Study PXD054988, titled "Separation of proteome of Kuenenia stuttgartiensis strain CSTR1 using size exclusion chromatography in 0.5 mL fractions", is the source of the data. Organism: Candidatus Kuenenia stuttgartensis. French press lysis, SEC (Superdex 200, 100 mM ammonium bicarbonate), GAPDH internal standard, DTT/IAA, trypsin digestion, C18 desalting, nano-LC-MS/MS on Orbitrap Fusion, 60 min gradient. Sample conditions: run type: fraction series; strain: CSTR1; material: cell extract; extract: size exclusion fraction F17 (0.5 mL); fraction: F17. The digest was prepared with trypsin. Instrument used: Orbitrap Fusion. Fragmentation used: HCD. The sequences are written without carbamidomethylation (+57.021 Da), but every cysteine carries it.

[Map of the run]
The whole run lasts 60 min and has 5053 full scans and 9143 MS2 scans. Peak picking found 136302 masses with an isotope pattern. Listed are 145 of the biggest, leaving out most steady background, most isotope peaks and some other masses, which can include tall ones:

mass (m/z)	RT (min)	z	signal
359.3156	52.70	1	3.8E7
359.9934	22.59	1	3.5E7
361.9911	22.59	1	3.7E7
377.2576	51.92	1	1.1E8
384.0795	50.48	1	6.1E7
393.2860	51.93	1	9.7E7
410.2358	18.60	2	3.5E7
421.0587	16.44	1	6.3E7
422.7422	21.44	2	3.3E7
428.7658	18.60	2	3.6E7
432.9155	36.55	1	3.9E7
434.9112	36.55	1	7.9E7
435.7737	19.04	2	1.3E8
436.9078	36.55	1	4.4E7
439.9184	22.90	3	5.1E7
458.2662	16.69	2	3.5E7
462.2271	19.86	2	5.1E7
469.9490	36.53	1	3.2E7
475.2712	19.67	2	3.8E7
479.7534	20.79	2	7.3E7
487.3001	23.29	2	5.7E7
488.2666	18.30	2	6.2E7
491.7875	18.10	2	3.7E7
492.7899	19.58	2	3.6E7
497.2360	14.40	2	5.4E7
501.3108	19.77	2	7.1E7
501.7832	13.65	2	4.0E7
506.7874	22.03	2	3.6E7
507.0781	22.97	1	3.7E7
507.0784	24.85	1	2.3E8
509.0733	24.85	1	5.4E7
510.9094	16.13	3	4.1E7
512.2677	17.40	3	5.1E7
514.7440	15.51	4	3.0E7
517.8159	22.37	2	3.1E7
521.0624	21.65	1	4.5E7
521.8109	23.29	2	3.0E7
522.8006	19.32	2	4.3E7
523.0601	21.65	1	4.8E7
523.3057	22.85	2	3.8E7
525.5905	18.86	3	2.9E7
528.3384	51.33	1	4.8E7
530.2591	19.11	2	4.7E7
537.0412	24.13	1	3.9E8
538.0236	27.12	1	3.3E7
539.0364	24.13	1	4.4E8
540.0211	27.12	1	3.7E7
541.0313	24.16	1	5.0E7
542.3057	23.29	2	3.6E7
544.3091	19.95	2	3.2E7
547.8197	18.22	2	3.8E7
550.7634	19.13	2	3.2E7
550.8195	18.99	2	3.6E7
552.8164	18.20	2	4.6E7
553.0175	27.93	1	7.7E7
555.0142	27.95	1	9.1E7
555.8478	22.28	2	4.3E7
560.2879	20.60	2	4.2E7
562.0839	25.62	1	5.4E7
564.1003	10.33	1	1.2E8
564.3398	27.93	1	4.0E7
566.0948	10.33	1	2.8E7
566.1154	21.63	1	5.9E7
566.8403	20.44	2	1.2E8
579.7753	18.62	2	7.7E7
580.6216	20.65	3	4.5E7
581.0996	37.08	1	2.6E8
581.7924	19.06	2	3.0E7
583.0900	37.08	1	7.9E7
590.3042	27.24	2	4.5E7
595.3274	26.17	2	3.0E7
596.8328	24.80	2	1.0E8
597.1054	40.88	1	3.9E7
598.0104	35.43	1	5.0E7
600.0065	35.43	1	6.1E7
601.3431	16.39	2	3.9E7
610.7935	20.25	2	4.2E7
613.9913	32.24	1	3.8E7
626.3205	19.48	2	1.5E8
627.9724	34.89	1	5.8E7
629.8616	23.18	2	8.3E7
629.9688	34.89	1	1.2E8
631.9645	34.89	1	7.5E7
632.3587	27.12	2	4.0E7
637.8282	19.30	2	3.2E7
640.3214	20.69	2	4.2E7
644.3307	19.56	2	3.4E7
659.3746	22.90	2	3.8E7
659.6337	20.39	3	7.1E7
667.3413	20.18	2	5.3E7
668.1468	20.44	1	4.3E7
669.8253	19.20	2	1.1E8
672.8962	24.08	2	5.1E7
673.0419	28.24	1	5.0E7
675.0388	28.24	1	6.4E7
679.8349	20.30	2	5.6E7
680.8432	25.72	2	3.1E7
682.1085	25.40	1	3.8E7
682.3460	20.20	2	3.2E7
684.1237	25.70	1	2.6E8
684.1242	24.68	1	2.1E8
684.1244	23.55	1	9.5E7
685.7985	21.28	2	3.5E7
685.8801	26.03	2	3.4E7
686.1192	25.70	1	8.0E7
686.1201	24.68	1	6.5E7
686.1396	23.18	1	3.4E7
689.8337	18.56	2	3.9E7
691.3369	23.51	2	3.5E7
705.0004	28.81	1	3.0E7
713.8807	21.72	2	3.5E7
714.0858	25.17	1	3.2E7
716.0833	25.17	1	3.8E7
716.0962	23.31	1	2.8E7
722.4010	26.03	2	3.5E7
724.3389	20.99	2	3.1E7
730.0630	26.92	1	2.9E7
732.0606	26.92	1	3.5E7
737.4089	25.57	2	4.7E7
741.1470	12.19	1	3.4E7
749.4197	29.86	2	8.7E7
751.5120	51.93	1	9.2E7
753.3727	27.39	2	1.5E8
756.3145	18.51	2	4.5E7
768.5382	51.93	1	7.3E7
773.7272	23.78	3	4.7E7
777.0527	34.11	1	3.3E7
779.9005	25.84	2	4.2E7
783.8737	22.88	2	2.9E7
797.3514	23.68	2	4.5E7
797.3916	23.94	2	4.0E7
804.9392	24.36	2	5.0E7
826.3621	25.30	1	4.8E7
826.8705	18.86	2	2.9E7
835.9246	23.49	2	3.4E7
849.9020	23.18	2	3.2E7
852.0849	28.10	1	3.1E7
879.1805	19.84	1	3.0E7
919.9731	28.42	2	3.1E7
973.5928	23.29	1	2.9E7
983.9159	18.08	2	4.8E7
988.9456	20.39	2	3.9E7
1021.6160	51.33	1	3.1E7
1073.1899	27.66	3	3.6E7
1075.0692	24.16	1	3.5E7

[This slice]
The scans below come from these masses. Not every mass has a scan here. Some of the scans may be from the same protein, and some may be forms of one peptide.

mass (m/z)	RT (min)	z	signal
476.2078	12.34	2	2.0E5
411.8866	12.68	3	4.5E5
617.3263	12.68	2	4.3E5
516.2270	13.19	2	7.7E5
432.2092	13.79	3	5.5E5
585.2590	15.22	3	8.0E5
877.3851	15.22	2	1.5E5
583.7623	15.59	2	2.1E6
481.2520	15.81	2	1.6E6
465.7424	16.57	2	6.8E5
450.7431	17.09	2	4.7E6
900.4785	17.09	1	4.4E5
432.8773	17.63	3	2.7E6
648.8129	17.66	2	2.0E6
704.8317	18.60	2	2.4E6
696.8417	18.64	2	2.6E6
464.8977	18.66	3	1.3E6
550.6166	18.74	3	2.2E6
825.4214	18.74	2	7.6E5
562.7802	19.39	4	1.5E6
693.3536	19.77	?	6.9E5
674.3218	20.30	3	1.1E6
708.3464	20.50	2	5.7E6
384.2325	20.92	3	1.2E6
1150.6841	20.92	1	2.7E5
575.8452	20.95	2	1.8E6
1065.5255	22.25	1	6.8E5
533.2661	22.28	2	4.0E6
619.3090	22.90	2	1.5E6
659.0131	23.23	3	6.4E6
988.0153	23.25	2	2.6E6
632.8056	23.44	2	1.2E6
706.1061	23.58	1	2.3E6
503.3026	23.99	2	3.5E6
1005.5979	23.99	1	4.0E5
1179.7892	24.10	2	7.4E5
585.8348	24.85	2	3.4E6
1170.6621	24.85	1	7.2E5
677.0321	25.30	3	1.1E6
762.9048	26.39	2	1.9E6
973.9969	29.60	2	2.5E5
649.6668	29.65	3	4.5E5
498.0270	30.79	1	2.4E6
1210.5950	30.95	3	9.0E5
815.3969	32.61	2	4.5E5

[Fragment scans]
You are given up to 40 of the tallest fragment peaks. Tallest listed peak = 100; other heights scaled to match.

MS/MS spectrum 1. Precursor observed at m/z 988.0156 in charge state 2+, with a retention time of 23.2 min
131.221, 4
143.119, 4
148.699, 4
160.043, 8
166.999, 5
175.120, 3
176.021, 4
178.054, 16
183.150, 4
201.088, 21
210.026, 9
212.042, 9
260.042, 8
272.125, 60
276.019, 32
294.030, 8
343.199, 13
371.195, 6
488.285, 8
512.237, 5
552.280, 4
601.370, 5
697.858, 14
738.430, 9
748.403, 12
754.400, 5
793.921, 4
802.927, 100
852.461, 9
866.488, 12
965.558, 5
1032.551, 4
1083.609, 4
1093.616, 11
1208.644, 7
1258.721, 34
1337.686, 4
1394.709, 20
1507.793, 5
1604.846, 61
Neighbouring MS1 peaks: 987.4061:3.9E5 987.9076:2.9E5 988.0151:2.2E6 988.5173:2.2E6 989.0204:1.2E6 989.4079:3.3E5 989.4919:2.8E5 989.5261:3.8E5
Possible sequences:
  AEAVPIGEDQVQHIELAR | 0.99
Explained peaks: 175.12 is y(1) +R; 488.29 is y(4) +ELA; 601.37 is y(5) +I; 738.43 is y(6) +H; 866.49 is y(7) +Q; 965.56 is y(8) +V; 1093.62 is y(9) +Q; 1208.64 is y(10) +D; 1337.69 is y(11) +E; 1394.71 is y(12) +G; 697.86 is y(12)^2; 1507.79 is y(13) +I; 754.40 is y(13)^2; 1604.85 is y(14) +P; 802.93 is y(14)^2; 852.46 is y(15)^2 +V; 201.09 is b(2) +AE; 272.13 is b(3) +A; 371.20 is b(4) +V; 793.92 is y(14)-H2O^2; 343.20 is a(4); 512.24 is internal PIGED

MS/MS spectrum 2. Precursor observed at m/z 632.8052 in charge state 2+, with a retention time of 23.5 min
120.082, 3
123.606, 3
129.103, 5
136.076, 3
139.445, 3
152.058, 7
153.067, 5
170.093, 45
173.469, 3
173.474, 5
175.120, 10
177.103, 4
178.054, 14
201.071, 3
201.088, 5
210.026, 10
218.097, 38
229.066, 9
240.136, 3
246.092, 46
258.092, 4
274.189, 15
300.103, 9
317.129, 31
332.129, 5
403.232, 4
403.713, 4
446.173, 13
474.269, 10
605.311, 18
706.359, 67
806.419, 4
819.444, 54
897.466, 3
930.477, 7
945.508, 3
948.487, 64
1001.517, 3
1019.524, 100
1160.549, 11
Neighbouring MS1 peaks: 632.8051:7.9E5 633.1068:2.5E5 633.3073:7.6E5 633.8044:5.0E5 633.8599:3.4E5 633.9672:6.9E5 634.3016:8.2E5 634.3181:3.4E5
Possible sequences:
  NMAEITMAEVR | 0.99
Explained peaks: 175.12 is y(1) +R; 274.19 is y(2) +V; 403.23 is y(3) +E; 474.27 is y(4) +A; 605.31 is y(5) +M; 706.36 is y(6) +T; 819.44 is y(7) +I; 948.49 is y(8) +E; 1019.52 is y(9) +A; 246.09 is b(2) +NM; 317.13 is b(3) +A; 446.17 is b(4) +E; 930.48 is y(8)-H2O; 1001.52 is y(9)-H2O; 229.07 is b(2)-NH3; 300.10 is b(3)-NH3; 218.10 is a(2); 201.09 is internal AE; 332.13 is internal MAE

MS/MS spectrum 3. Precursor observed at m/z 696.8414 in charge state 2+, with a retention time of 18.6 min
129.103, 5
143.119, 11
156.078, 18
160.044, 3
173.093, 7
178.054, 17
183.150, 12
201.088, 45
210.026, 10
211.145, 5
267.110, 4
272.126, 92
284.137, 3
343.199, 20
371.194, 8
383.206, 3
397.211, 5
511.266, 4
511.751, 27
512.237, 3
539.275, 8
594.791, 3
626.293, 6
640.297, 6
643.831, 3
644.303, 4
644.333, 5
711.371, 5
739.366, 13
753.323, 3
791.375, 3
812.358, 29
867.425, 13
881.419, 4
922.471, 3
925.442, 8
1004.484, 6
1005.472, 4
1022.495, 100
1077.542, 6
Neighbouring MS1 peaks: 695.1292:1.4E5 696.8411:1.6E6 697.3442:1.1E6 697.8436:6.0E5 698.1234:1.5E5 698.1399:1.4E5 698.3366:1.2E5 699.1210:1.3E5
Against scan 1, the neutral mass is about 582.35 Da lighter. The peaks in common include scan 1's b(2), b(3) and b(4). Shifted by that mass: that scan's y(6) to 156.08 (y(1) here), y(7) to 284.14 (y(2) here), y(8) to 383.21 (y(3) here), y(9) to 511.27 (y(4) here), y(10) to 626.29 (y(5) here).
Possible sequences:
  AEAVPIGEDQVQH | 0.99
Explained peaks: 156.08 is y(1) +H; 284.14 is y(2) +Q; 383.21 is y(3) +V; 511.27 is y(4) +Q; 626.29 is y(5) +D; 812.36 is y(7) +GE; 925.44 is y(8) +I; 1022.50 is y(9) +P; 511.75 is y(9)^2; 201.09 is b(2) +AE; 272.13 is b(3) +A; 371.19 is b(4) +V; 267.11 is y(2)-NH3; 1004.48 is y(9)-H2O; 1005.47 is y(9)-NH3; 173.09 is a(2); 343.20 is a(4); 183.15 is internal PI-CO; 211.15 is internal PI; 397.21 is internal EAVP; 512.24 is internal PIGED; 640.30 is internal PIGEDQ

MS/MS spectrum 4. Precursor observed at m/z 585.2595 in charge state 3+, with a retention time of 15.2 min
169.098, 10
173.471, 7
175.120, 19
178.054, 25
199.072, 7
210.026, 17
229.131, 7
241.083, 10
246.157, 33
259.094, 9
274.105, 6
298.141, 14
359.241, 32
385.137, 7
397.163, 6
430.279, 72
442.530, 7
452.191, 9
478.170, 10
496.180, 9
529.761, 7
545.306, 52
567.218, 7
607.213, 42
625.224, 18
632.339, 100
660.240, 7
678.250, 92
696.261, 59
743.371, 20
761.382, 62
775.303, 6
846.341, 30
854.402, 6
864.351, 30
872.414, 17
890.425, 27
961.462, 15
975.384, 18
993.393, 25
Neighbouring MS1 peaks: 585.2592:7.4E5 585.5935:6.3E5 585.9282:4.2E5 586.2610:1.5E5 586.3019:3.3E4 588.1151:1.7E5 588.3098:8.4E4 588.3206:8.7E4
Possible sequences:
  EDGGHEAPAEESDAIAR | 0.99
Explained peaks: 175.12 is y(1) +R; 246.16 is y(2) +A; 359.24 is y(3) +I; 430.28 is y(4) +A; 545.31 is y(5) +D; 632.34 is y(6) +S; 761.38 is y(7) +E; 890.43 is y(8) +E; 961.46 is y(9) +A; 529.76 is y(10)^2 +P; 496.18 is b(5); 625.22 is b(6) +E; 696.26 is b(7) +A; 397.16 is b(8)^2 +P; 864.35 is b(9) +A; 993.39 is b(10) +E; 229.13 is y(2)-NH3; 743.37 is y(7)-H2O; 872.41 is y(8)-H2O; 478.17 is b(5)-H2O; 607.21 is b(6)-H2O; 678.25 is b(7)-H2O; 775.30 is b(8)-H2O; 846.34 is b(9)-H2O; 975.38 is b(10)-H2O; 274.11 is a(3); 169.10 is internal AP; 241.08 is internal EE-H2O; 259.09 is internal EE; 298.14 is internal EAP

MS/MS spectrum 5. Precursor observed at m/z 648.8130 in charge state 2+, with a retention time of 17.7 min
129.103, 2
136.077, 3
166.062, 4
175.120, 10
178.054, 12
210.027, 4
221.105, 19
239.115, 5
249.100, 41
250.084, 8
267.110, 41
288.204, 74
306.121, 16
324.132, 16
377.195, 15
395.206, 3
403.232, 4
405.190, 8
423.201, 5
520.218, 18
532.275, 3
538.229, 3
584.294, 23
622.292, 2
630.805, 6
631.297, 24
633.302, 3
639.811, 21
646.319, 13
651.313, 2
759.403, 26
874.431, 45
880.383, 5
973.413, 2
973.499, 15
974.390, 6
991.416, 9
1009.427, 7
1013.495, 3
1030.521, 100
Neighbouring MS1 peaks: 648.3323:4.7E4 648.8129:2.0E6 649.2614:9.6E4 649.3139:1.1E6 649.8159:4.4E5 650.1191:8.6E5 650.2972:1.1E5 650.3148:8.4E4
Possible sequences:
  EHGVDLNEDIR | 0.99
Explained peaks: 175.12 is y(1) +R; 288.20 is y(2) +I; 403.23 is y(3) +D; 532.28 is y(4) +E; 646.32 is y(5) +N; 759.40 is y(6) +L; 874.43 is y(7) +D; 973.50 is y(8) +V; 1030.52 is y(9) +G; 584.29 is y(10)^2 +H; 267.11 is b(2) +EH; 324.13 is b(3) +G; 423.20 is b(4) +V; 538.23 is b(5) +D; 651.31 is b(6) +L; 1009.43 is b(9) +NED; 1013.50 is y(9)-NH3; 249.10 is b(2)-H2O; 306.12 is b(3)-H2O; 405.19 is b(4)-H2O; 520.22 is b(5)-H2O; 633.30 is b(6)-H2O; 991.42 is b(9)-H2O; 239.12 is a(2); 395.21 is a(4); 639.81 is p-H2O^2

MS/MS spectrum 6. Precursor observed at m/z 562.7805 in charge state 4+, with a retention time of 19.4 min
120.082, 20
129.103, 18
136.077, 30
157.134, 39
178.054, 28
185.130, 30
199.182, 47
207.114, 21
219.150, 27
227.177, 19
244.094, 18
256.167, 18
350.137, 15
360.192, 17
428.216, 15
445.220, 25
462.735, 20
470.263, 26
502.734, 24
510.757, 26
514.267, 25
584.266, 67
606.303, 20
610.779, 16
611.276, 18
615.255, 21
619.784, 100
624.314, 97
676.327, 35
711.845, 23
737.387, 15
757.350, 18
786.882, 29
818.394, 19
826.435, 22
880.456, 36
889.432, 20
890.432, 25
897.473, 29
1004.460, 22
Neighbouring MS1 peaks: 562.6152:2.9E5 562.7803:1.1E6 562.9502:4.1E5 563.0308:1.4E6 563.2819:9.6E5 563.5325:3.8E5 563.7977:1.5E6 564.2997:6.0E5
Possible sequences:
  IINEPTSAAIAYDAGHPENHK | 0.99
Explained peaks: 624.31 is y(5); 818.39 is y(7) +GH; 889.43 is y(8) +A; 445.22 is y(8)^2; 1004.46 is y(9) +D; 502.73 is y(9)^2; 584.27 is y(10)^2 +Y; 619.78 is y(11)^2 +A; 676.33 is y(12)^2 +I; 711.85 is y(13)^2 +A; 227.18 is b(2) +II; 470.26 is b(4) +NE; 826.44 is b(8); 897.47 is b(9) +A; 129.10 is y(1)-H2O; 606.30 is y(5)-H2O; 610.78 is y(11)-H2O^2; 611.28 is y(11)-NH3^2; 737.39 is b(7)-H2O; 199.18 is a(2); 157.13 is internal AI-CO; 185.13 is internal AI; 244.09 is internal NE; 256.17 is internal AAI; 350.14 is internal AYD; 428.22 is internal PTSAA; 136.08 is imm(Y)

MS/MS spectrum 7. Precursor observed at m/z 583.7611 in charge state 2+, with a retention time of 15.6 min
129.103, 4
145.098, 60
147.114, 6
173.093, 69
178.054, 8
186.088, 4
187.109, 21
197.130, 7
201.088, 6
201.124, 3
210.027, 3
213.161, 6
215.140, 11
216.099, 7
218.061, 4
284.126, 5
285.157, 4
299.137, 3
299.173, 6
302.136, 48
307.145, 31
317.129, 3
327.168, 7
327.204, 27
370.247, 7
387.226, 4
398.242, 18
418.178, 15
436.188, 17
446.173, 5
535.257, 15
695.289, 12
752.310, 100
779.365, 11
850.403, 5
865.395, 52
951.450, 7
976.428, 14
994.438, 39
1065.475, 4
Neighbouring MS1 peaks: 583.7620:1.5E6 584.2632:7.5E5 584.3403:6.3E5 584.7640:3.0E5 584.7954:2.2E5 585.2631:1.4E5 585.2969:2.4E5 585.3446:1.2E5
Possible sequences:
  TAEIGCVECK | 0.99
Explained peaks: 147.11 is y(1) +K; 307.15 is y(2) +C; 436.19 is y(3) +E; 535.26 is y(4) +V; 695.29 is y(5) +C; 752.31 is y(6) +G; 865.40 is y(7) +I; 994.44 is y(8) +E; 1065.48 is y(9) +A; 173.09 is b(2) +TA; 302.14 is b(3) +E; 129.10 is y(1)-H2O; 418.18 is y(3)-H2O; 976.43 is y(8)-H2O; 284.13 is b(3)-H2O; 145.10 is a(2); 201.09 is internal AE; 218.06 is internal GC; 317.13 is internal GCV; 446.17 is internal GCVE

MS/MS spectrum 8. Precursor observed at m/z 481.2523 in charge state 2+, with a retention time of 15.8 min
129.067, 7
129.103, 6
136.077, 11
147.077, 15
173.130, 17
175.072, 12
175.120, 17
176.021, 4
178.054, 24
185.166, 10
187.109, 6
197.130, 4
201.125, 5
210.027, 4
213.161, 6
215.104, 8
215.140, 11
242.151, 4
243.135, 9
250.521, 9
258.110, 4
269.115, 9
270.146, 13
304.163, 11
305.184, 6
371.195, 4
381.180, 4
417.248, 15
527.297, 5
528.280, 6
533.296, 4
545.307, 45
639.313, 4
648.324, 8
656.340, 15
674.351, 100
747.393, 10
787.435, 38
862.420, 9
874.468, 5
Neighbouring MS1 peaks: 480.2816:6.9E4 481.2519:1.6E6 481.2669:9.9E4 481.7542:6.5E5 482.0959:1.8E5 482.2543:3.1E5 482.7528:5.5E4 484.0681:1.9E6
Possible sequences:
  SSIEQIER | 0.99
Explained peaks: 175.12 is y(1) +R; 304.16 is y(2) +E; 417.25 is y(3) +I; 545.31 is y(4) +Q; 674.35 is y(5) +E; 787.44 is y(6) +I; 874.47 is y(7) +S; 175.07 is b(2) +SS; 527.30 is y(4)-H2O; 528.28 is y(4)-NH3; 656.34 is y(5)-H2O; 270.15 is b(3)-H2O; 147.08 is a(2); 173.13 is internal SI-CO; 201.13 is internal SI; 215.14 is internal IE-CO; 242.15 is internal QI; 243.14 is internal IE; 258.11 is internal EQ; 371.20 is internal IEQ

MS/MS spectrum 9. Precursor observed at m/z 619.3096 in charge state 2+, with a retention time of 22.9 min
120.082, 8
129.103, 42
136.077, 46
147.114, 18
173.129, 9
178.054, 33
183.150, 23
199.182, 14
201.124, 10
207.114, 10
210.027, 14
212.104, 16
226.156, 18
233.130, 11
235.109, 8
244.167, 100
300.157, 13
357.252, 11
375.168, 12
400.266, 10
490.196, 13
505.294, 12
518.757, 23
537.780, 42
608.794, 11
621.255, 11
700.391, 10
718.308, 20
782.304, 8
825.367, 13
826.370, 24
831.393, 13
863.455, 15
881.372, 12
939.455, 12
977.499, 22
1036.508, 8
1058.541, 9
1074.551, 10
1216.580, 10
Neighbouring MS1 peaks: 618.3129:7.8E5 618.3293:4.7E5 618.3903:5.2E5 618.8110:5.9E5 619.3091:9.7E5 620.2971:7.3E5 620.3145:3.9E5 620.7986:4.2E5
Possible sequences:
  YPNYDEVIPK | 0.99
Explained peaks: 147.11 is y(1) +K; 244.17 is y(2) +P; 357.25 is y(3) +I; 700.39 is y(6) +DEV; 863.46 is y(7) +Y; 977.50 is y(8) +N; 1074.55 is y(9) +P; 537.78 is y(9)^2; 375.17 is b(3) +YPN; 782.30 is b(6) +YDE; 881.37 is b(7) +V; 129.10 is y(1)-H2O; 226.16 is y(2)-H2O; 233.13 is a(2); 212.10 is internal PN; 490.20 is internal PNYD; 718.31 is internal PNYDEV; 136.08 is imm(Y)

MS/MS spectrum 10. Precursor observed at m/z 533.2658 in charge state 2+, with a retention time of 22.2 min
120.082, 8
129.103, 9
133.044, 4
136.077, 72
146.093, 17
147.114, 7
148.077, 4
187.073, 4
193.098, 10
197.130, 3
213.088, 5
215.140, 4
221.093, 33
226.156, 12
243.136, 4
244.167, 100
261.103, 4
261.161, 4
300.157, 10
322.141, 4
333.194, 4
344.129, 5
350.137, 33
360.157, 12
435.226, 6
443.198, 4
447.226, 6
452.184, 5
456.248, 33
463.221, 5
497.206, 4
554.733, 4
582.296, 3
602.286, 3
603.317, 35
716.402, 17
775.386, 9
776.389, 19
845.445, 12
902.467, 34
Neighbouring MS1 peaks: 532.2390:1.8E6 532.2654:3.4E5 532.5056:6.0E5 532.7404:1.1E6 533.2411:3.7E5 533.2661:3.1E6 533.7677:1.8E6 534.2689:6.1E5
Possible sequences:
  YGEIFPDPK | 0.99
Explained peaks: 147.11 is y(1) +K; 244.17 is y(2) +P; 456.25 is y(4) +PD; 603.32 is y(5) +F; 716.40 is y(6) +I; 845.45 is y(7) +E; 902.47 is y(8) +G; 221.09 is b(2) +YG; 350.14 is b(3) +E; 463.22 is b(4) +I; 129.10 is y(1)-H2O; 226.16 is y(2)-H2O; 193.10 is a(2); 322.14 is a(3); 435.23 is a(4); 187.07 is internal GE; 213.09 is internal PD; 215.14 is internal EI-CO; 243.14 is internal EI; 261.16 is internal IF; 300.16 is internal GEI; 360.16 is internal FPD; 447.23 is internal GEIF; 120.08 is imm(F); 136.08 is imm(Y)

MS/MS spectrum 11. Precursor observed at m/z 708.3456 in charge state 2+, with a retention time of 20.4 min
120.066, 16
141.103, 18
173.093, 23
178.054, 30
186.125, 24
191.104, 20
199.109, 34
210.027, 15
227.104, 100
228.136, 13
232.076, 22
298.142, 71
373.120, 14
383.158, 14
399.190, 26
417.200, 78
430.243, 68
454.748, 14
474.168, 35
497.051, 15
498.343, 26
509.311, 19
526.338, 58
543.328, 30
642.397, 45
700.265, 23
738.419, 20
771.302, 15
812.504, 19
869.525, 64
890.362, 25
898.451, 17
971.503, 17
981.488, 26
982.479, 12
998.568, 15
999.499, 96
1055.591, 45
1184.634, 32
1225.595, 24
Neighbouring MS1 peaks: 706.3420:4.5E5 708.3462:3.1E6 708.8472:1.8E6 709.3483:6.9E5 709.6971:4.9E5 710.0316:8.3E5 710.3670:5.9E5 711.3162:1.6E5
Possible sequences:
  ACEGEGGIVLPASR | 0.90
Explained peaks: 430.24 is y(4); 543.33 is y(5) +L; 642.40 is y(6) +V; 812.50 is y(8) +GI; 869.53 is y(9) +G; 998.57 is y(10) +E; 1055.59 is y(11) +G; 1184.63 is y(12) +E; 232.08 is b(2) +AC; 228.14 is internal GGI

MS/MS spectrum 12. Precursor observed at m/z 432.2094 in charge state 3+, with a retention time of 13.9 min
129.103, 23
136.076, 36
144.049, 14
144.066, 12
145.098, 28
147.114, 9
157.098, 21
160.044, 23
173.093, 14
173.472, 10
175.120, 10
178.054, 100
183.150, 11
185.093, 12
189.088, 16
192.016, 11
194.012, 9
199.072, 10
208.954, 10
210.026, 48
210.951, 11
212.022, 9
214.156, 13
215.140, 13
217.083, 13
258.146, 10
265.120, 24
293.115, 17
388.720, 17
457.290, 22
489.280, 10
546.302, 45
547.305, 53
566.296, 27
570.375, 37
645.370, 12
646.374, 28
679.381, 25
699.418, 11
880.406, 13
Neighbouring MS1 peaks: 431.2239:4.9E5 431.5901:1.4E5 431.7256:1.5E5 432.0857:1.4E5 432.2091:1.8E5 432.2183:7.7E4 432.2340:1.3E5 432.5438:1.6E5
Possible sequences:
  TAEIGCVECKK | 0.45
Explained peaks: 147.11 is y(1) +K; 880.41 is y(7); 173.09 is b(2) +TA; 129.10 is y(1)-H2O; 145.10 is a(2)

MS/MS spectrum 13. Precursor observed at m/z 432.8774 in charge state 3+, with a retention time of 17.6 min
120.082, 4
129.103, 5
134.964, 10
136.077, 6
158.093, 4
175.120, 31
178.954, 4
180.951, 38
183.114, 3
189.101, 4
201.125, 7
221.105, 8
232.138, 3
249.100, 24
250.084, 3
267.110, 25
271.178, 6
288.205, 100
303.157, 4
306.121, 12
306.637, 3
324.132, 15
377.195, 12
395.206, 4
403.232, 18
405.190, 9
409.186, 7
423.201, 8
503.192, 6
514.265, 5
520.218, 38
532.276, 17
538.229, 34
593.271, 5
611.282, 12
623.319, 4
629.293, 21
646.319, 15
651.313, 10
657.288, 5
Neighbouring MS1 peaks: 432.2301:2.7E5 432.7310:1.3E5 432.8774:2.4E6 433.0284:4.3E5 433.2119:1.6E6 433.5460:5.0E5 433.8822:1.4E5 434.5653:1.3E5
Same neutral mass as scan 5, in a different charge state and at about the same time. The peaks in common include scan 5's b(4), b(5), b(6), y(1), y(2), y(3), y(4) and y(5).
Possible sequences:
  EHGVDLNEDIR | 0.99
Explained peaks: 175.12 is y(1) +R; 288.21 is y(2) +I; 403.23 is y(3) +D; 532.28 is y(4) +E; 646.32 is y(5) +N; 267.11 is b(2) +EH; 324.13 is b(3) +G; 423.20 is b(4) +V; 538.23 is b(5) +D; 651.31 is b(6) +L; 158.09 is y(1)-NH3; 271.18 is y(2)-NH3; 514.27 is y(4)-H2O; 629.29 is y(5)-NH3; 249.10 is b(2)-H2O; 306.12 is b(3)-H2O; 405.19 is b(4)-H2O; 520.22 is b(5)-H2O; 395.21 is a(4); 623.32 is a(6); 409.19 is internal HGVD

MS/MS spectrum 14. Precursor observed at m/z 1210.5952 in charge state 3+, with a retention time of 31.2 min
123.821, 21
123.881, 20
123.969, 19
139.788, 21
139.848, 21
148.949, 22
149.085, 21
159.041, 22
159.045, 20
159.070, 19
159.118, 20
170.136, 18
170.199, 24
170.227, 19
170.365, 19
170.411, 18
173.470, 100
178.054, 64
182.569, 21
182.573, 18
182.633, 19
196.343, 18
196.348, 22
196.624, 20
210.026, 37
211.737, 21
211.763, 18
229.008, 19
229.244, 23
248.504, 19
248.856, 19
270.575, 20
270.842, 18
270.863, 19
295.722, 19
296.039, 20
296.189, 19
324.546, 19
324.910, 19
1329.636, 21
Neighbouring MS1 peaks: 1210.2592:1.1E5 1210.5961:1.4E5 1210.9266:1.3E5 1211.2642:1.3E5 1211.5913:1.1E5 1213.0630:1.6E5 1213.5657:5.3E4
Possible sequences: unassigned

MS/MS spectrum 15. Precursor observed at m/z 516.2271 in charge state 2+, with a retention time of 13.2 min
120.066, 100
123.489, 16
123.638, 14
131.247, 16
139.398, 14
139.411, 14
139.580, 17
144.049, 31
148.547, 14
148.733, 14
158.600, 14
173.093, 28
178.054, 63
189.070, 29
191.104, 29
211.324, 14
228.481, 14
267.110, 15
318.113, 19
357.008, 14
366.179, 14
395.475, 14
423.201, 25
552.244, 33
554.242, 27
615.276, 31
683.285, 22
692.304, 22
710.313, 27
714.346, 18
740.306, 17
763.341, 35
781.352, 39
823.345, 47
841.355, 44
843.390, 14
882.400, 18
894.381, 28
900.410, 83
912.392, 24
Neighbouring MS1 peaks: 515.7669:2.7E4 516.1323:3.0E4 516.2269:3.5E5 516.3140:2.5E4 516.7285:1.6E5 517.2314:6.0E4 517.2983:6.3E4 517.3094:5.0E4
Possible sequences: no peptide assigned

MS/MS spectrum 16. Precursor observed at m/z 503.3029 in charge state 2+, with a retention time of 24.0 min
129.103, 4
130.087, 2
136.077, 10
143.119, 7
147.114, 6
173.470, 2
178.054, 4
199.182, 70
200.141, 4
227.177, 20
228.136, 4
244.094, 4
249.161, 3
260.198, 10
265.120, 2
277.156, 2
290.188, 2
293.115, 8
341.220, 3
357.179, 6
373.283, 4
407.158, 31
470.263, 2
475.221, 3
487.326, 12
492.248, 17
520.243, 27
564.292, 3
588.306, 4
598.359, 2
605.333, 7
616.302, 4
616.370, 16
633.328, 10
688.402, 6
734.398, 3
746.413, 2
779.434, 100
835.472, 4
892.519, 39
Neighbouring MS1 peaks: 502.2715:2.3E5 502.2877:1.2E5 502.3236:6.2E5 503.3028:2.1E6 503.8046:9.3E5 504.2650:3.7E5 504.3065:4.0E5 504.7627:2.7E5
Possible sequences:
  ILYENIIK | 0.99
Explained peaks: 147.11 is y(1) +K; 260.20 is y(2) +I; 373.28 is y(3) +I; 487.33 is y(4) +N; 616.37 is y(5) +E; 779.43 is y(6) +Y; 892.52 is y(7) +L; 227.18 is b(2) +IL; 633.33 is b(5) +YEN; 746.41 is b(6) +I; 129.10 is y(1)-H2O; 130.09 is y(1)-NH3; 598.36 is y(5)-H2O; 616.30 is b(5)-NH3; 199.18 is a(2); 605.33 is a(5); 200.14 is internal NI-CO; 228.14 is internal NI; 244.09 is internal EN; 249.16 is internal LY-CO; 265.12 is internal YE-CO; 277.16 is internal LY; 293.12 is internal YE; 341.22 is internal NII; 357.18 is internal ENI; 407.16 is internal YEN; 470.26 is internal ENII; 520.24 is internal LYEN; 136.08 is imm(Y)

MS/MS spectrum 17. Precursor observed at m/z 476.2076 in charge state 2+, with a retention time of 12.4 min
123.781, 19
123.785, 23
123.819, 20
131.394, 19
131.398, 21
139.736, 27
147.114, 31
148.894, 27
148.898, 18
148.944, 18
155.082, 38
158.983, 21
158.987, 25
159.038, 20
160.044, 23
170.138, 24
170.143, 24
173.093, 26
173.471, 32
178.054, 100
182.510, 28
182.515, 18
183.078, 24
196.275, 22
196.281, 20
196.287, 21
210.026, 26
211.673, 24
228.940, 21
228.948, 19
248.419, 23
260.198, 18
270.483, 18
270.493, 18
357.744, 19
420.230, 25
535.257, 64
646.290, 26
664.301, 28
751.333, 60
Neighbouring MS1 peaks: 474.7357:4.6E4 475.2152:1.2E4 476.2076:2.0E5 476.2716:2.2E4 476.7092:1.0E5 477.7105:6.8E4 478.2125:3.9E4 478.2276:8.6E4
Possible sequences:
  EASEDCLK | 0.99
Explained peaks: 147.11 is y(1) +K; 260.20 is y(2) +L; 420.23 is y(3) +C; 535.26 is y(4) +D; 664.30 is y(5) +E; 751.33 is y(6) +S; 646.29 is y(5)-H2O; 183.08 is b(2)-H2O; 173.09 is a(2)

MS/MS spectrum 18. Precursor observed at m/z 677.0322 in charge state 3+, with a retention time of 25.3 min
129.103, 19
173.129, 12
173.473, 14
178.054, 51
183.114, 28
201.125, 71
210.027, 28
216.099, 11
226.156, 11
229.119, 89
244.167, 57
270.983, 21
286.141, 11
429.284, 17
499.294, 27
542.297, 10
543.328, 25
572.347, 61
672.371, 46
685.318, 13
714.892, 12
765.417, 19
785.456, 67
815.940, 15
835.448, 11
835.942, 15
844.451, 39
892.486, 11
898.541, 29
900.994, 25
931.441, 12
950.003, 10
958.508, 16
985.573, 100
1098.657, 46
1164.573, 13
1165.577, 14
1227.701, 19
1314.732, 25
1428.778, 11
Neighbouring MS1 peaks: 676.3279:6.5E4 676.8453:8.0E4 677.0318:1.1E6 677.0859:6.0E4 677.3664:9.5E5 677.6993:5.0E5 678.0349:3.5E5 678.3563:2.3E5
Possible sequences:
  IDLGTTNSEISILENGKPK | 0.99
Explained peaks: 244.17 is y(2) +PK; 429.28 is y(4) +GK; 543.33 is y(5) +N; 672.37 is y(6) +E; 785.46 is y(7) +L; 898.54 is y(8) +I; 985.57 is y(9) +S; 1098.66 is y(10) +I; 1227.70 is y(11) +E; 1314.73 is y(12) +S; 1428.78 is y(13) +N; 714.89 is y(13)^2; 765.42 is y(14)^2 +T; 815.94 is y(15)^2 +T; 844.45 is y(16)^2 +G; 900.99 is y(17)^2 +L; 958.51 is y(18)^2 +D; 229.12 is b(2) +ID; 931.44 is b(9); 129.10 is y(1)-H2O; 226.16 is y(2)-H2O; 835.45 is y(16)-H2O^2; 835.94 is y(16)-NH3^2; 892.49 is y(17)-NH3^2; 950.00 is y(18)-NH3^2; 201.13 is a(2); 216.10 is internal TN; 286.14 is internal DLG

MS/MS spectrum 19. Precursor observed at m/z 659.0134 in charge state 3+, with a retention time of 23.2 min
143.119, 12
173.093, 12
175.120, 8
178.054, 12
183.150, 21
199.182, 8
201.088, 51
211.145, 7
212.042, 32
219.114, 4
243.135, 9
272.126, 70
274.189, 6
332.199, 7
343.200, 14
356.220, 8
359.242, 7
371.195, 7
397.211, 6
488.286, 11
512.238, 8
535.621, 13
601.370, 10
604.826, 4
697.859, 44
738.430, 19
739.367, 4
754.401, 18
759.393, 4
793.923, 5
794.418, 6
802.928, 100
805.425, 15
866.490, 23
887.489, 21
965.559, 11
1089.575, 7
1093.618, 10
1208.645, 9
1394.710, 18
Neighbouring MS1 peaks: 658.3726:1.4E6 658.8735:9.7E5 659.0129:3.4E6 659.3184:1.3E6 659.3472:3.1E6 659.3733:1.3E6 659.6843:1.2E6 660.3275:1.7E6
The same neutral mass as scan 1, in a different charge state and at about the same time. Shared peaks include that scan's y(7), y(8), y(9), y(10), y(12), y(12)^2, y(13)^2 and y(14)^2.
Possible sequences:
  AEAVPIGEDQVQHIELAR | 0.99
Explained peaks: 175.12 is y(1) +R; 359.24 is y(3) +LA; 488.29 is y(4) +E; 601.37 is y(5) +I; 738.43 is y(6) +H; 866.49 is y(7) +Q; 965.56 is y(8) +V; 1093.62 is y(9) +Q; 1208.65 is y(10) +D; 604.83 is y(10)^2; 1394.71 is y(12) +GE; 697.86 is y(12)^2; 754.40 is y(13)^2 +I; 802.93 is y(14)^2 +P; 201.09 is b(2) +AE; 272.13 is b(3) +A; 371.20 is b(4) +V; 793.92 is y(14)-H2O^2; 794.42 is y(14)-NH3^2; 173.09 is a(2); 343.20 is a(4); 183.15 is internal PI-CO; 211.15 is internal PI; 243.14 is internal IE; 356.22 is internal IEL; 397.21 is internal EAVP; 512.24 is internal PIGED

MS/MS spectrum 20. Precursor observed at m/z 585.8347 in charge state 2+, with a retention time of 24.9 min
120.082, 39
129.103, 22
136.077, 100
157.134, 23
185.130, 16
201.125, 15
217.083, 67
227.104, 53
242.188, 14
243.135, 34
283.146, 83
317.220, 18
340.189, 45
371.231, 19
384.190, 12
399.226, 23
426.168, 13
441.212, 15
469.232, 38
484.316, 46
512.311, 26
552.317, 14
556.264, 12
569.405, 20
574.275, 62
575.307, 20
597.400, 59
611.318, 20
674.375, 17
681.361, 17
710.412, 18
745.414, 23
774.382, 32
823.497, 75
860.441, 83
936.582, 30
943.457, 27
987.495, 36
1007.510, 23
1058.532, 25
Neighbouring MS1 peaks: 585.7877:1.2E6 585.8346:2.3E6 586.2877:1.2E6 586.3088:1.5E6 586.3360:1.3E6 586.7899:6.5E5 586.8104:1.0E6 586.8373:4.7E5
Possible sequences:
  LKEIIPEIES | 0.99
Explained peaks: 574.28 is y(5); 242.19 is b(2) +LK; 371.23 is b(3) +E; 484.32 is b(4) +I; 597.40 is b(5) +I; 823.50 is b(7) +PE; 936.58 is b(8) +I; 217.08 is y(2)-H2O; 556.26 is y(5)-H2O; 569.41 is a(5); 340.19 is internal IPE; 469.23 is internal PEIE

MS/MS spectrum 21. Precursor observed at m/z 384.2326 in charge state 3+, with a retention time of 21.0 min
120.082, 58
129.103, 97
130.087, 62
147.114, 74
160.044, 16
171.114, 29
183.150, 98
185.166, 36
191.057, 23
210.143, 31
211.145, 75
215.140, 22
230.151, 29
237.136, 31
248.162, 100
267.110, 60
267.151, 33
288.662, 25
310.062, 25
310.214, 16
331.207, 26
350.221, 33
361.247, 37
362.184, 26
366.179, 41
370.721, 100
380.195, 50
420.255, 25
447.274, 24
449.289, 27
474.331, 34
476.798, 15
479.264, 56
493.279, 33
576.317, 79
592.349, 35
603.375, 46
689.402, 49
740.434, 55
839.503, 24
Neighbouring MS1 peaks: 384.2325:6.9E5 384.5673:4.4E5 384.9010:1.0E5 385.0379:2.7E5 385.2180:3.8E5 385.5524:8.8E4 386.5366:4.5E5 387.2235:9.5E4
Possible sequences:
  TPLVHEIITK | 0.99
Explained peaks: 147.11 is y(1) +K; 248.16 is y(2) +T; 361.25 is y(3) +I; 474.33 is y(4) +I; 603.38 is y(5) +E; 740.43 is y(6) +H; 370.72 is y(6)^2; 839.50 is y(7) +V; 420.26 is y(7)^2; 476.80 is y(8)^2 +L; 129.10 is y(1)-H2O; 130.09 is y(1)-NH3; 230.15 is y(2)-H2O; 171.11 is a(2); 310.21 is internal PLV; 350.22 is internal LVH; 362.18 is internal HEI-H2O; 366.18 is internal VHE; 380.20 is internal HEI; 447.27 is internal PLVH; 479.26 is internal LVHE; 493.28 is internal HEII; 576.32 is internal PLVHE; 689.40 is internal PLVHEI

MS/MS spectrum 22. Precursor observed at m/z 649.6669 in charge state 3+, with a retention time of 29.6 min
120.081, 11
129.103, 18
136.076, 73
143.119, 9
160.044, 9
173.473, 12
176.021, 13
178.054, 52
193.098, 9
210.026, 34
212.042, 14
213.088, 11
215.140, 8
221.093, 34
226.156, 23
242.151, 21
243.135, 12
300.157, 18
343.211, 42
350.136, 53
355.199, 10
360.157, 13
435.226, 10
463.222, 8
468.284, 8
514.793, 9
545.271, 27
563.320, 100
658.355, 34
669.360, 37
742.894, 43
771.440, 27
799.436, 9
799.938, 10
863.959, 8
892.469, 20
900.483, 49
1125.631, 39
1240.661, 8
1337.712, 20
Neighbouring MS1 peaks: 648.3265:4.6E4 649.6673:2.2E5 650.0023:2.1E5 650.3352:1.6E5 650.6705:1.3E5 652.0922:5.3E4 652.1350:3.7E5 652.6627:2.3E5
Against scan 10, this peptide measures about 881.46 Da heavier. The peaks in common include that scan's b(2), b(3) and b(4). Moved by the same mass: that scan's y(2) to 1125.63 (y(10) here), y(4) to 1337.71 (y(12) here).
Possible sequences:
  YGEIFPDPKEILSDAPR | 0.99
Explained peaks: 343.21 is y(3) +APR; 545.27 is y(5) +SD; 658.36 is y(6) +L; 771.44 is y(7) +I; 900.48 is y(8) +E; 514.79 is y(9)^2 +K; 1125.63 is y(10) +P; 563.32 is y(10)^2; 1240.66 is y(11) +D; 1337.71 is y(12) +P; 669.36 is y(12)^2; 742.89 is y(13)^2 +F; 799.44 is y(14)^2 +I; 863.96 is y(15)^2 +E; 892.47 is y(16)^2 +G; 221.09 is b(2) +YG; 350.14 is b(3) +E; 463.22 is b(4) +I; 193.10 is a(2); 435.23 is a(4); 213.09 is internal PD; 215.14 is internal EI-CO; 226.16 is internal PK; 243.14 is internal EI; 300.16 is internal GEI; 355.20 is internal PKE; 360.16 is internal FPD; 468.28 is internal PKEI; 120.08 is imm(F); 136.08 is imm(Y); 799.94 is y(14)^2 iso1

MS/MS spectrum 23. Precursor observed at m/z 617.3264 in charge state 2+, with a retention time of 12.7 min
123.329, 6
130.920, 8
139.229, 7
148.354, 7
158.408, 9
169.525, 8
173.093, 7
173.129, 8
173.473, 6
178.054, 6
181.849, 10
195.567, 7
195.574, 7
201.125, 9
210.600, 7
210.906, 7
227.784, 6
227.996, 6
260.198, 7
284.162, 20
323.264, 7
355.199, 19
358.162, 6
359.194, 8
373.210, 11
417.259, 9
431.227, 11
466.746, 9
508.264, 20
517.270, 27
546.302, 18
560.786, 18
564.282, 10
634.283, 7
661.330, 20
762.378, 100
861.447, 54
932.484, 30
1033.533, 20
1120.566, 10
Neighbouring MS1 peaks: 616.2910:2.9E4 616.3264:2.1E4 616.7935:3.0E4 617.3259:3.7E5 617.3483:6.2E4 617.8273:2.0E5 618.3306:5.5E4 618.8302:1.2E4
Possible sequences:
  LSTAVTDENRK | 0.99
Explained peaks: 417.26 is y(3) +NRK; 546.30 is y(4) +E; 661.33 is y(5) +D; 762.38 is y(6) +T; 861.45 is y(7) +V; 431.23 is y(7)^2; 932.48 is y(8) +A; 466.75 is y(8)^2; 1033.53 is y(9) +T; 517.27 is y(9)^2; 1120.57 is y(10) +S; 560.79 is y(10)^2; 201.13 is b(2) +LS; 373.21 is b(4) +TA; 508.26 is y(9)-H2O^2; 284.16 is b(3)-H2O; 355.20 is b(4)-H2O; 173.13 is a(2); 173.09 is internal TA; 359.19 is internal STAV

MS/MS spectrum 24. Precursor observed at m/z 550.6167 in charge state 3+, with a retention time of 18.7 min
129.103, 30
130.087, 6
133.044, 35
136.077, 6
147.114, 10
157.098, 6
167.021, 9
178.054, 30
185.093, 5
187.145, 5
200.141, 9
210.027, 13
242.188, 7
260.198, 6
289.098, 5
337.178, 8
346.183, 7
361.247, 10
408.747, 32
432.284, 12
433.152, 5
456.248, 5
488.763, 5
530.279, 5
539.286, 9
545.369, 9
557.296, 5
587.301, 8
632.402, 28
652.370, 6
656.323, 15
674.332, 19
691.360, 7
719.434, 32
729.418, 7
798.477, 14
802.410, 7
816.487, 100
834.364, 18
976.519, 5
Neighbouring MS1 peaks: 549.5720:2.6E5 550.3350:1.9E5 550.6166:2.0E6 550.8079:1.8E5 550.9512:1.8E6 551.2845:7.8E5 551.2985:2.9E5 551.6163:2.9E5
Possible sequences:
  LKGACGSCPSSLATLK | 0.99
Explained peaks: 147.11 is y(1) +K; 260.20 is y(2) +L; 361.25 is y(3) +T; 432.28 is y(4) +A; 545.37 is y(5) +L; 632.40 is y(6) +S; 719.43 is y(7) +S; 816.49 is y(8) +P; 408.75 is y(8)^2; 976.52 is y(9) +C; 488.76 is y(9)^2; 242.19 is b(2) +LK; 530.28 is b(5) +GAC; 587.30 is b(6) +G; 674.33 is b(7) +S; 834.36 is b(8) +C; 129.10 is y(1)-H2O; 130.09 is y(1)-NH3; 798.48 is y(8)-H2O; 656.32 is b(7)-H2O; 157.10 is internal PS-CO; 185.09 is internal PS; 289.10 is internal GAC; 456.25 is internal PSSLA; 557.30 is internal PSSLAT; 133.04 is imm(C(cam))

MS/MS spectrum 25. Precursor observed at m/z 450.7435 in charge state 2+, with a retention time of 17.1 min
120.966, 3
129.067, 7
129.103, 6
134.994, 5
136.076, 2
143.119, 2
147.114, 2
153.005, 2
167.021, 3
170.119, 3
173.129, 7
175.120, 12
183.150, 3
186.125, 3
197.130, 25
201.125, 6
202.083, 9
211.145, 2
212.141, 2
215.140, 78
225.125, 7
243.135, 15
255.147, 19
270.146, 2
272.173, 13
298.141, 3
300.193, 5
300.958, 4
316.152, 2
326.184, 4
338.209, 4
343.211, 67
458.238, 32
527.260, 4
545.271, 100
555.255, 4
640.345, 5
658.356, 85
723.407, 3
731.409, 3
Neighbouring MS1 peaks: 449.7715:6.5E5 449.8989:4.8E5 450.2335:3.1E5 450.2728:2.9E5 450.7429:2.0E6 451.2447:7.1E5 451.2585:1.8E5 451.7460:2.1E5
Relative to scan 22, this peptide measures about 1046.51 Da lighter. Recurring here: that scan's y(3), y(5) and y(6).
Possible sequences:
  EILSDAPR | 0.99
Explained peaks: 175.12 is y(1) +R; 272.17 is y(2) +P; 343.21 is y(3) +A; 458.24 is y(4) +D; 545.27 is y(5) +S; 658.36 is y(6) +L; 243.14 is b(2) +EI; 255.15 is y(2)-NH3; 326.18 is y(3)-NH3; 527.26 is y(5)-H2O; 640.35 is y(6)-H2O; 225.13 is b(2)-H2O; 338.21 is b(3)-H2O; 215.14 is a(2); 173.13 is internal LS-CO; 201.13 is internal LS; 298.14 is internal LSD-H2O; 316.15 is internal LSD

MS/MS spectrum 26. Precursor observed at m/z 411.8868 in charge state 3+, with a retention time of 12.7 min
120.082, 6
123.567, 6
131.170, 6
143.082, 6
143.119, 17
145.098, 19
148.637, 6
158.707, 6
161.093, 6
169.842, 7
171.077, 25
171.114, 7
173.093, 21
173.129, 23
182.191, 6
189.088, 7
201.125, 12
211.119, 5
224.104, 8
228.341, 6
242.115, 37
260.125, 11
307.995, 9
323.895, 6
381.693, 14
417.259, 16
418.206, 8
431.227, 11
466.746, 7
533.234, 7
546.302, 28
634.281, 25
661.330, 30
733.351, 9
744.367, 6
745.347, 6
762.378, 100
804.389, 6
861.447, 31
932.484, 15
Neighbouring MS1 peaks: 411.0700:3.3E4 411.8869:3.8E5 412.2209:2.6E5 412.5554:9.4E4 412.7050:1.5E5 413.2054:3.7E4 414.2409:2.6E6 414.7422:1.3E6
The same neutral mass as scan 23, at another charge and at about the same time. Recurring here: that scan's y(3), y(4), y(5), y(6), y(7), y(7)^2, y(8) and y(8)^2.
Possible sequences:
  LSTAVTDENRK | 0.99
Explained peaks: 417.26 is y(3) +NRK; 546.30 is y(4) +E; 661.33 is y(5) +D; 762.38 is y(6) +T; 381.69 is y(6)^2; 861.45 is y(7) +V; 431.23 is y(7)^2; 932.48 is y(8) +A; 466.75 is y(8)^2; 201.13 is b(2) +LS; 744.37 is y(6)-H2O; 745.35 is y(6)-NH3; 173.13 is a(2); 143.12 is internal AV-CO; 145.10 is internal TA-CO; 161.09 is internal ST-CO; 171.08 is internal ST-H2O; 171.11 is internal AV; 173.09 is internal TA; 189.09 is internal ST; 242.12 is internal STA-H2O; 260.13 is internal STA

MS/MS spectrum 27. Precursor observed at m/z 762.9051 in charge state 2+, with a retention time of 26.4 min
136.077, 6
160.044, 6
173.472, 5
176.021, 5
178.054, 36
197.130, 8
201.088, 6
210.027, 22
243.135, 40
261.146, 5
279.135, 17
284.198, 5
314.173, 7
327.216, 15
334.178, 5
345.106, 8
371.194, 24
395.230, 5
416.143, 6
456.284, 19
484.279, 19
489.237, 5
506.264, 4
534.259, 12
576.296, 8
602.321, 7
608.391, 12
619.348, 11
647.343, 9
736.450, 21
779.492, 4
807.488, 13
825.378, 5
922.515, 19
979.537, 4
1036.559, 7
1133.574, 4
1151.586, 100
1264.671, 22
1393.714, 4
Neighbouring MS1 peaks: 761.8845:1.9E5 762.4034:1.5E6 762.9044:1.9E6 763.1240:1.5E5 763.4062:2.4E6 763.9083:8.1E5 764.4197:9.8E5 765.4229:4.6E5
Possible sequences:
  GIRPALQADGGDIEL | 0.99
Explained peaks: 261.15 is y(2) +EL; 327.22 is b(3) +GIR; 608.39 is b(6) +PAL; 736.45 is b(7) +Q; 807.49 is b(8) +A; 922.52 is b(9) +D; 979.54 is b(10) +G; 1036.56 is b(11) +G; 1151.59 is b(12) +D; 576.30 is b(12)^2; 1264.67 is b(13) +I; 1393.71 is b(14) +E; 243.14 is y(2)-H2O; 1133.57 is b(12)-H2O; 779.49 is a(8); 345.11 is internal DGGD

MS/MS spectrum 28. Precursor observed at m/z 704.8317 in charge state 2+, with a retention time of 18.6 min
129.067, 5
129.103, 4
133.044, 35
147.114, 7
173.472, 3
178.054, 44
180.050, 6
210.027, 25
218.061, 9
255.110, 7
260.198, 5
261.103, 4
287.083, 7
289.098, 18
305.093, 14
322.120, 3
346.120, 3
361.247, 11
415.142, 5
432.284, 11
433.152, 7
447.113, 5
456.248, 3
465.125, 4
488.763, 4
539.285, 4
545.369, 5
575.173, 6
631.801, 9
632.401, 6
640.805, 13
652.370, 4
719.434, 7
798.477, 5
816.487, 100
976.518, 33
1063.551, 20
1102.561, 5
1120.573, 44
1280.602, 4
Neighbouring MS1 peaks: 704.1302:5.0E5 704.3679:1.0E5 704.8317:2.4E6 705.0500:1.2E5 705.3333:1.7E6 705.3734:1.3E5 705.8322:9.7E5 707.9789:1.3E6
Compared with scan 24, the neutral mass is about 241.18 Da lighter. The peaks in common include that scan's y(3), y(4), y(5), y(6), y(7), y(8), y(9) and y(9)^2. Moved by the same mass: scan 24's b(5) to 289.10 (b(3) here), b(6) to 346.12 (b(4) here), b(7) to 433.15 (b(5) here).
Possible sequences:
  GACGSCPSSLATLK | 0.99
Explained peaks: 147.11 is y(1) +K; 260.20 is y(2) +L; 361.25 is y(3) +T; 432.28 is y(4) +A; 545.37 is y(5) +L; 632.40 is y(6) +S; 719.43 is y(7) +S; 816.49 is y(8) +P; 976.52 is y(9) +C; 488.76 is y(9)^2; 1063.55 is y(10) +S; 1120.57 is y(11) +G; 1280.60 is y(12) +C; 640.81 is y(12)^2; 129.07 is b(2) +GA; 289.10 is b(3) +C; 346.12 is b(4) +G; 433.15 is b(5) +S; 129.10 is y(1)-H2O; 798.48 is y(8)-H2O; 1102.56 is y(11)-H2O; 631.80 is y(12)-H2O^2; 415.14 is b(5)-H2O; 575.17 is b(6)-H2O; 261.10 is a(3); 218.06 is internal CG; 287.08 is internal CGS-H2O; 305.09 is internal CGS; 456.25 is internal PSSLA; 465.13 is internal CGSC; 133.04 is imm(C(cam))

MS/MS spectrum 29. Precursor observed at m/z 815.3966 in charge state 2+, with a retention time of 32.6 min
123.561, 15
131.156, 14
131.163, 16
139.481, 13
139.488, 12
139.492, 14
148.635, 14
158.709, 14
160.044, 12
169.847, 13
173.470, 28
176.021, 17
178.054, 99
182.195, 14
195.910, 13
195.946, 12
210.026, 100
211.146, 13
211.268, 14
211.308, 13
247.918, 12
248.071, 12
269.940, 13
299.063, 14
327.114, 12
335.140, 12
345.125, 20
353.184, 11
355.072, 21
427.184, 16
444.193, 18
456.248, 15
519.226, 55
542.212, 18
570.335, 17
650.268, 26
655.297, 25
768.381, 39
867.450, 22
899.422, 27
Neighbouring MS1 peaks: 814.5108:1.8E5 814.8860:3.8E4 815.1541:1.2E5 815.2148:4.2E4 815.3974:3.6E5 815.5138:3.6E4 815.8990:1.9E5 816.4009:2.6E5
Possible sequences:
  VIPVDDDLIMPSCVG | 0.85
Explained peaks: 335.14 is y(3) +CVG; 519.23 is y(5) +PS; 650.27 is y(6) +M; 867.45 is b(8)

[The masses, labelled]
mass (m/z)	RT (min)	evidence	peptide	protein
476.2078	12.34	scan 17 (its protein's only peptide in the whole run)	EASEDCLK	Radical SAM core domain-containing protein (Q1Q243) (rests on one peptide)
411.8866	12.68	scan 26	LSTAVTDENRK	trpS
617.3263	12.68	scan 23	LSTAVTDENRK	trpS
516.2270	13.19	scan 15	unassigned	-
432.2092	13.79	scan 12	TAEIGCVECKK (only a guess)	trpS, if the peptide is right
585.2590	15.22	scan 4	EDGGHEAPAEESDAIAR	dnaK
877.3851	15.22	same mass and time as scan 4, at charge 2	EDGGHEAPAEESDAIAR	dnaK
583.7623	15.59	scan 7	TAEIGCVECK	trpS
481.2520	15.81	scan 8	SSIEQIER	trpS
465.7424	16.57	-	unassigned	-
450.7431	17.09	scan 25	EILSDAPR	trpS
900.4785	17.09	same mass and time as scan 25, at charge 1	EILSDAPR	trpS
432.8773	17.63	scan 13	EHGVDLNEDIR	dnaK
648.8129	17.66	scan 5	EHGVDLNEDIR	dnaK
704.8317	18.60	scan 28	GACGSCPSSLATLK	NIF system FeS cluster assembly NifU C-terminal domain-containing protein (Q1Q0K4)
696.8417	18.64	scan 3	AEAVPIGEDQVQH	trpS
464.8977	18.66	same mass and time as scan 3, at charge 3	AEAVPIGEDQVQH	trpS
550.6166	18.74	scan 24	LKGACGSCPSSLATLK	NIF system FeS cluster assembly NifU C-terminal domain-containing protein (Q1Q0K4)
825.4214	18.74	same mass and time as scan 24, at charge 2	LKGACGSCPSSLATLK	NIF system FeS cluster assembly NifU C-terminal domain-containing protein (Q1Q0K4)
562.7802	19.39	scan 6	IINEPTSAAIAYDAGHPENHK	dnaK
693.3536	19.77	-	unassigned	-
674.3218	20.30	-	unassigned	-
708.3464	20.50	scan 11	ACEGEGGIVLPASR	dnaN
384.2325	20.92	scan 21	TPLVHEIITK	dnaK
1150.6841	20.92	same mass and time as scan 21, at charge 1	TPLVHEIITK	dnaK
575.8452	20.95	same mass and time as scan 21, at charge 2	TPLVHEIITK	dnaK
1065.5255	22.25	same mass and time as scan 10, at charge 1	YGEIFPDPK	trpS
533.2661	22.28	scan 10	YGEIFPDPK	trpS
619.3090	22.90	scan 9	YPNYDEVIPK	dnaN
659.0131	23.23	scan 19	AEAVPIGEDQVQHIELAR	trpS
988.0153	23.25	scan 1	AEAVPIGEDQVQHIELAR	trpS
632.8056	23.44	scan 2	NMAEITMAEVR	trpS
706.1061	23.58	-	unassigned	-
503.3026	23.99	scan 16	ILYENIIK	trpS
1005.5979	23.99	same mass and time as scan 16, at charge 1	ILYENIIK	trpS
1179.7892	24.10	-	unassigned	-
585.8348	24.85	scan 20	LKEIIPEIES	NIF system FeS cluster assembly NifU C-terminal domain-containing protein (Q1Q0K4)
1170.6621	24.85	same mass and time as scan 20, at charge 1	LKEIIPEIES	NIF system FeS cluster assembly NifU C-terminal domain-containing protein (Q1Q0K4)
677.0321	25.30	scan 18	IDLGTTNSEISILENGKPK	dnaK
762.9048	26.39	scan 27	GIRPALQADGGDIEL	NIF system FeS cluster assembly NifU C-terminal domain-containing protein (Q1Q0K4)
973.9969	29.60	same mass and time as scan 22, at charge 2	YGEIFPDPKEILSDAPR	trpS
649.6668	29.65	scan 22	YGEIFPDPKEILSDAPR	trpS
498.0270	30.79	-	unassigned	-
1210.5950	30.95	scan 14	unassigned	-
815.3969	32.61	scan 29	VIPVDDDLIMPSCVG	dnaK

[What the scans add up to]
- Scans 1, 2, 3, 7, 8, 10, 16, 19, 22, 23, 25 and 26: 10 peptides of Tryptophan--tRNA ligase (trpS, Q1Q3U6, Kuenenia stuttgartiensis). These scans cover residues 147-164, 174-190, 221-231, 252-259, 266-275, 277-284 and 316-326 of its 332 residues. Scan 12 may belong here too.
- Scans 4, 5, 6, 13, 18, 21 and 29: 6 peptides of Chaperone protein DnaK (dnaK, Q1Q021, Kuenenia stuttgartiensis). These scans cover residues 7-40, 143-163, 217-227, 312-321 and 512-528 of its 586 residues.
- Scans 9 and 11: 2 peptides of Beta sliding clamp (dnaN, A0A2C9CIQ4, Kuenenia stuttgartiensis). These scans cover residues 61-74 and 242-251 of its 366 residues.
- Scans 20, 24, 27 and 28: 4 peptides of NIF system FeS cluster assembly NifU C-terminal domain-containing protein (KsCSTR_27240, Q1Q0K4, Kuenenia stuttgartiensis). These scans cover residues 11-25, 37-52 and 59-68 of its 72 residues.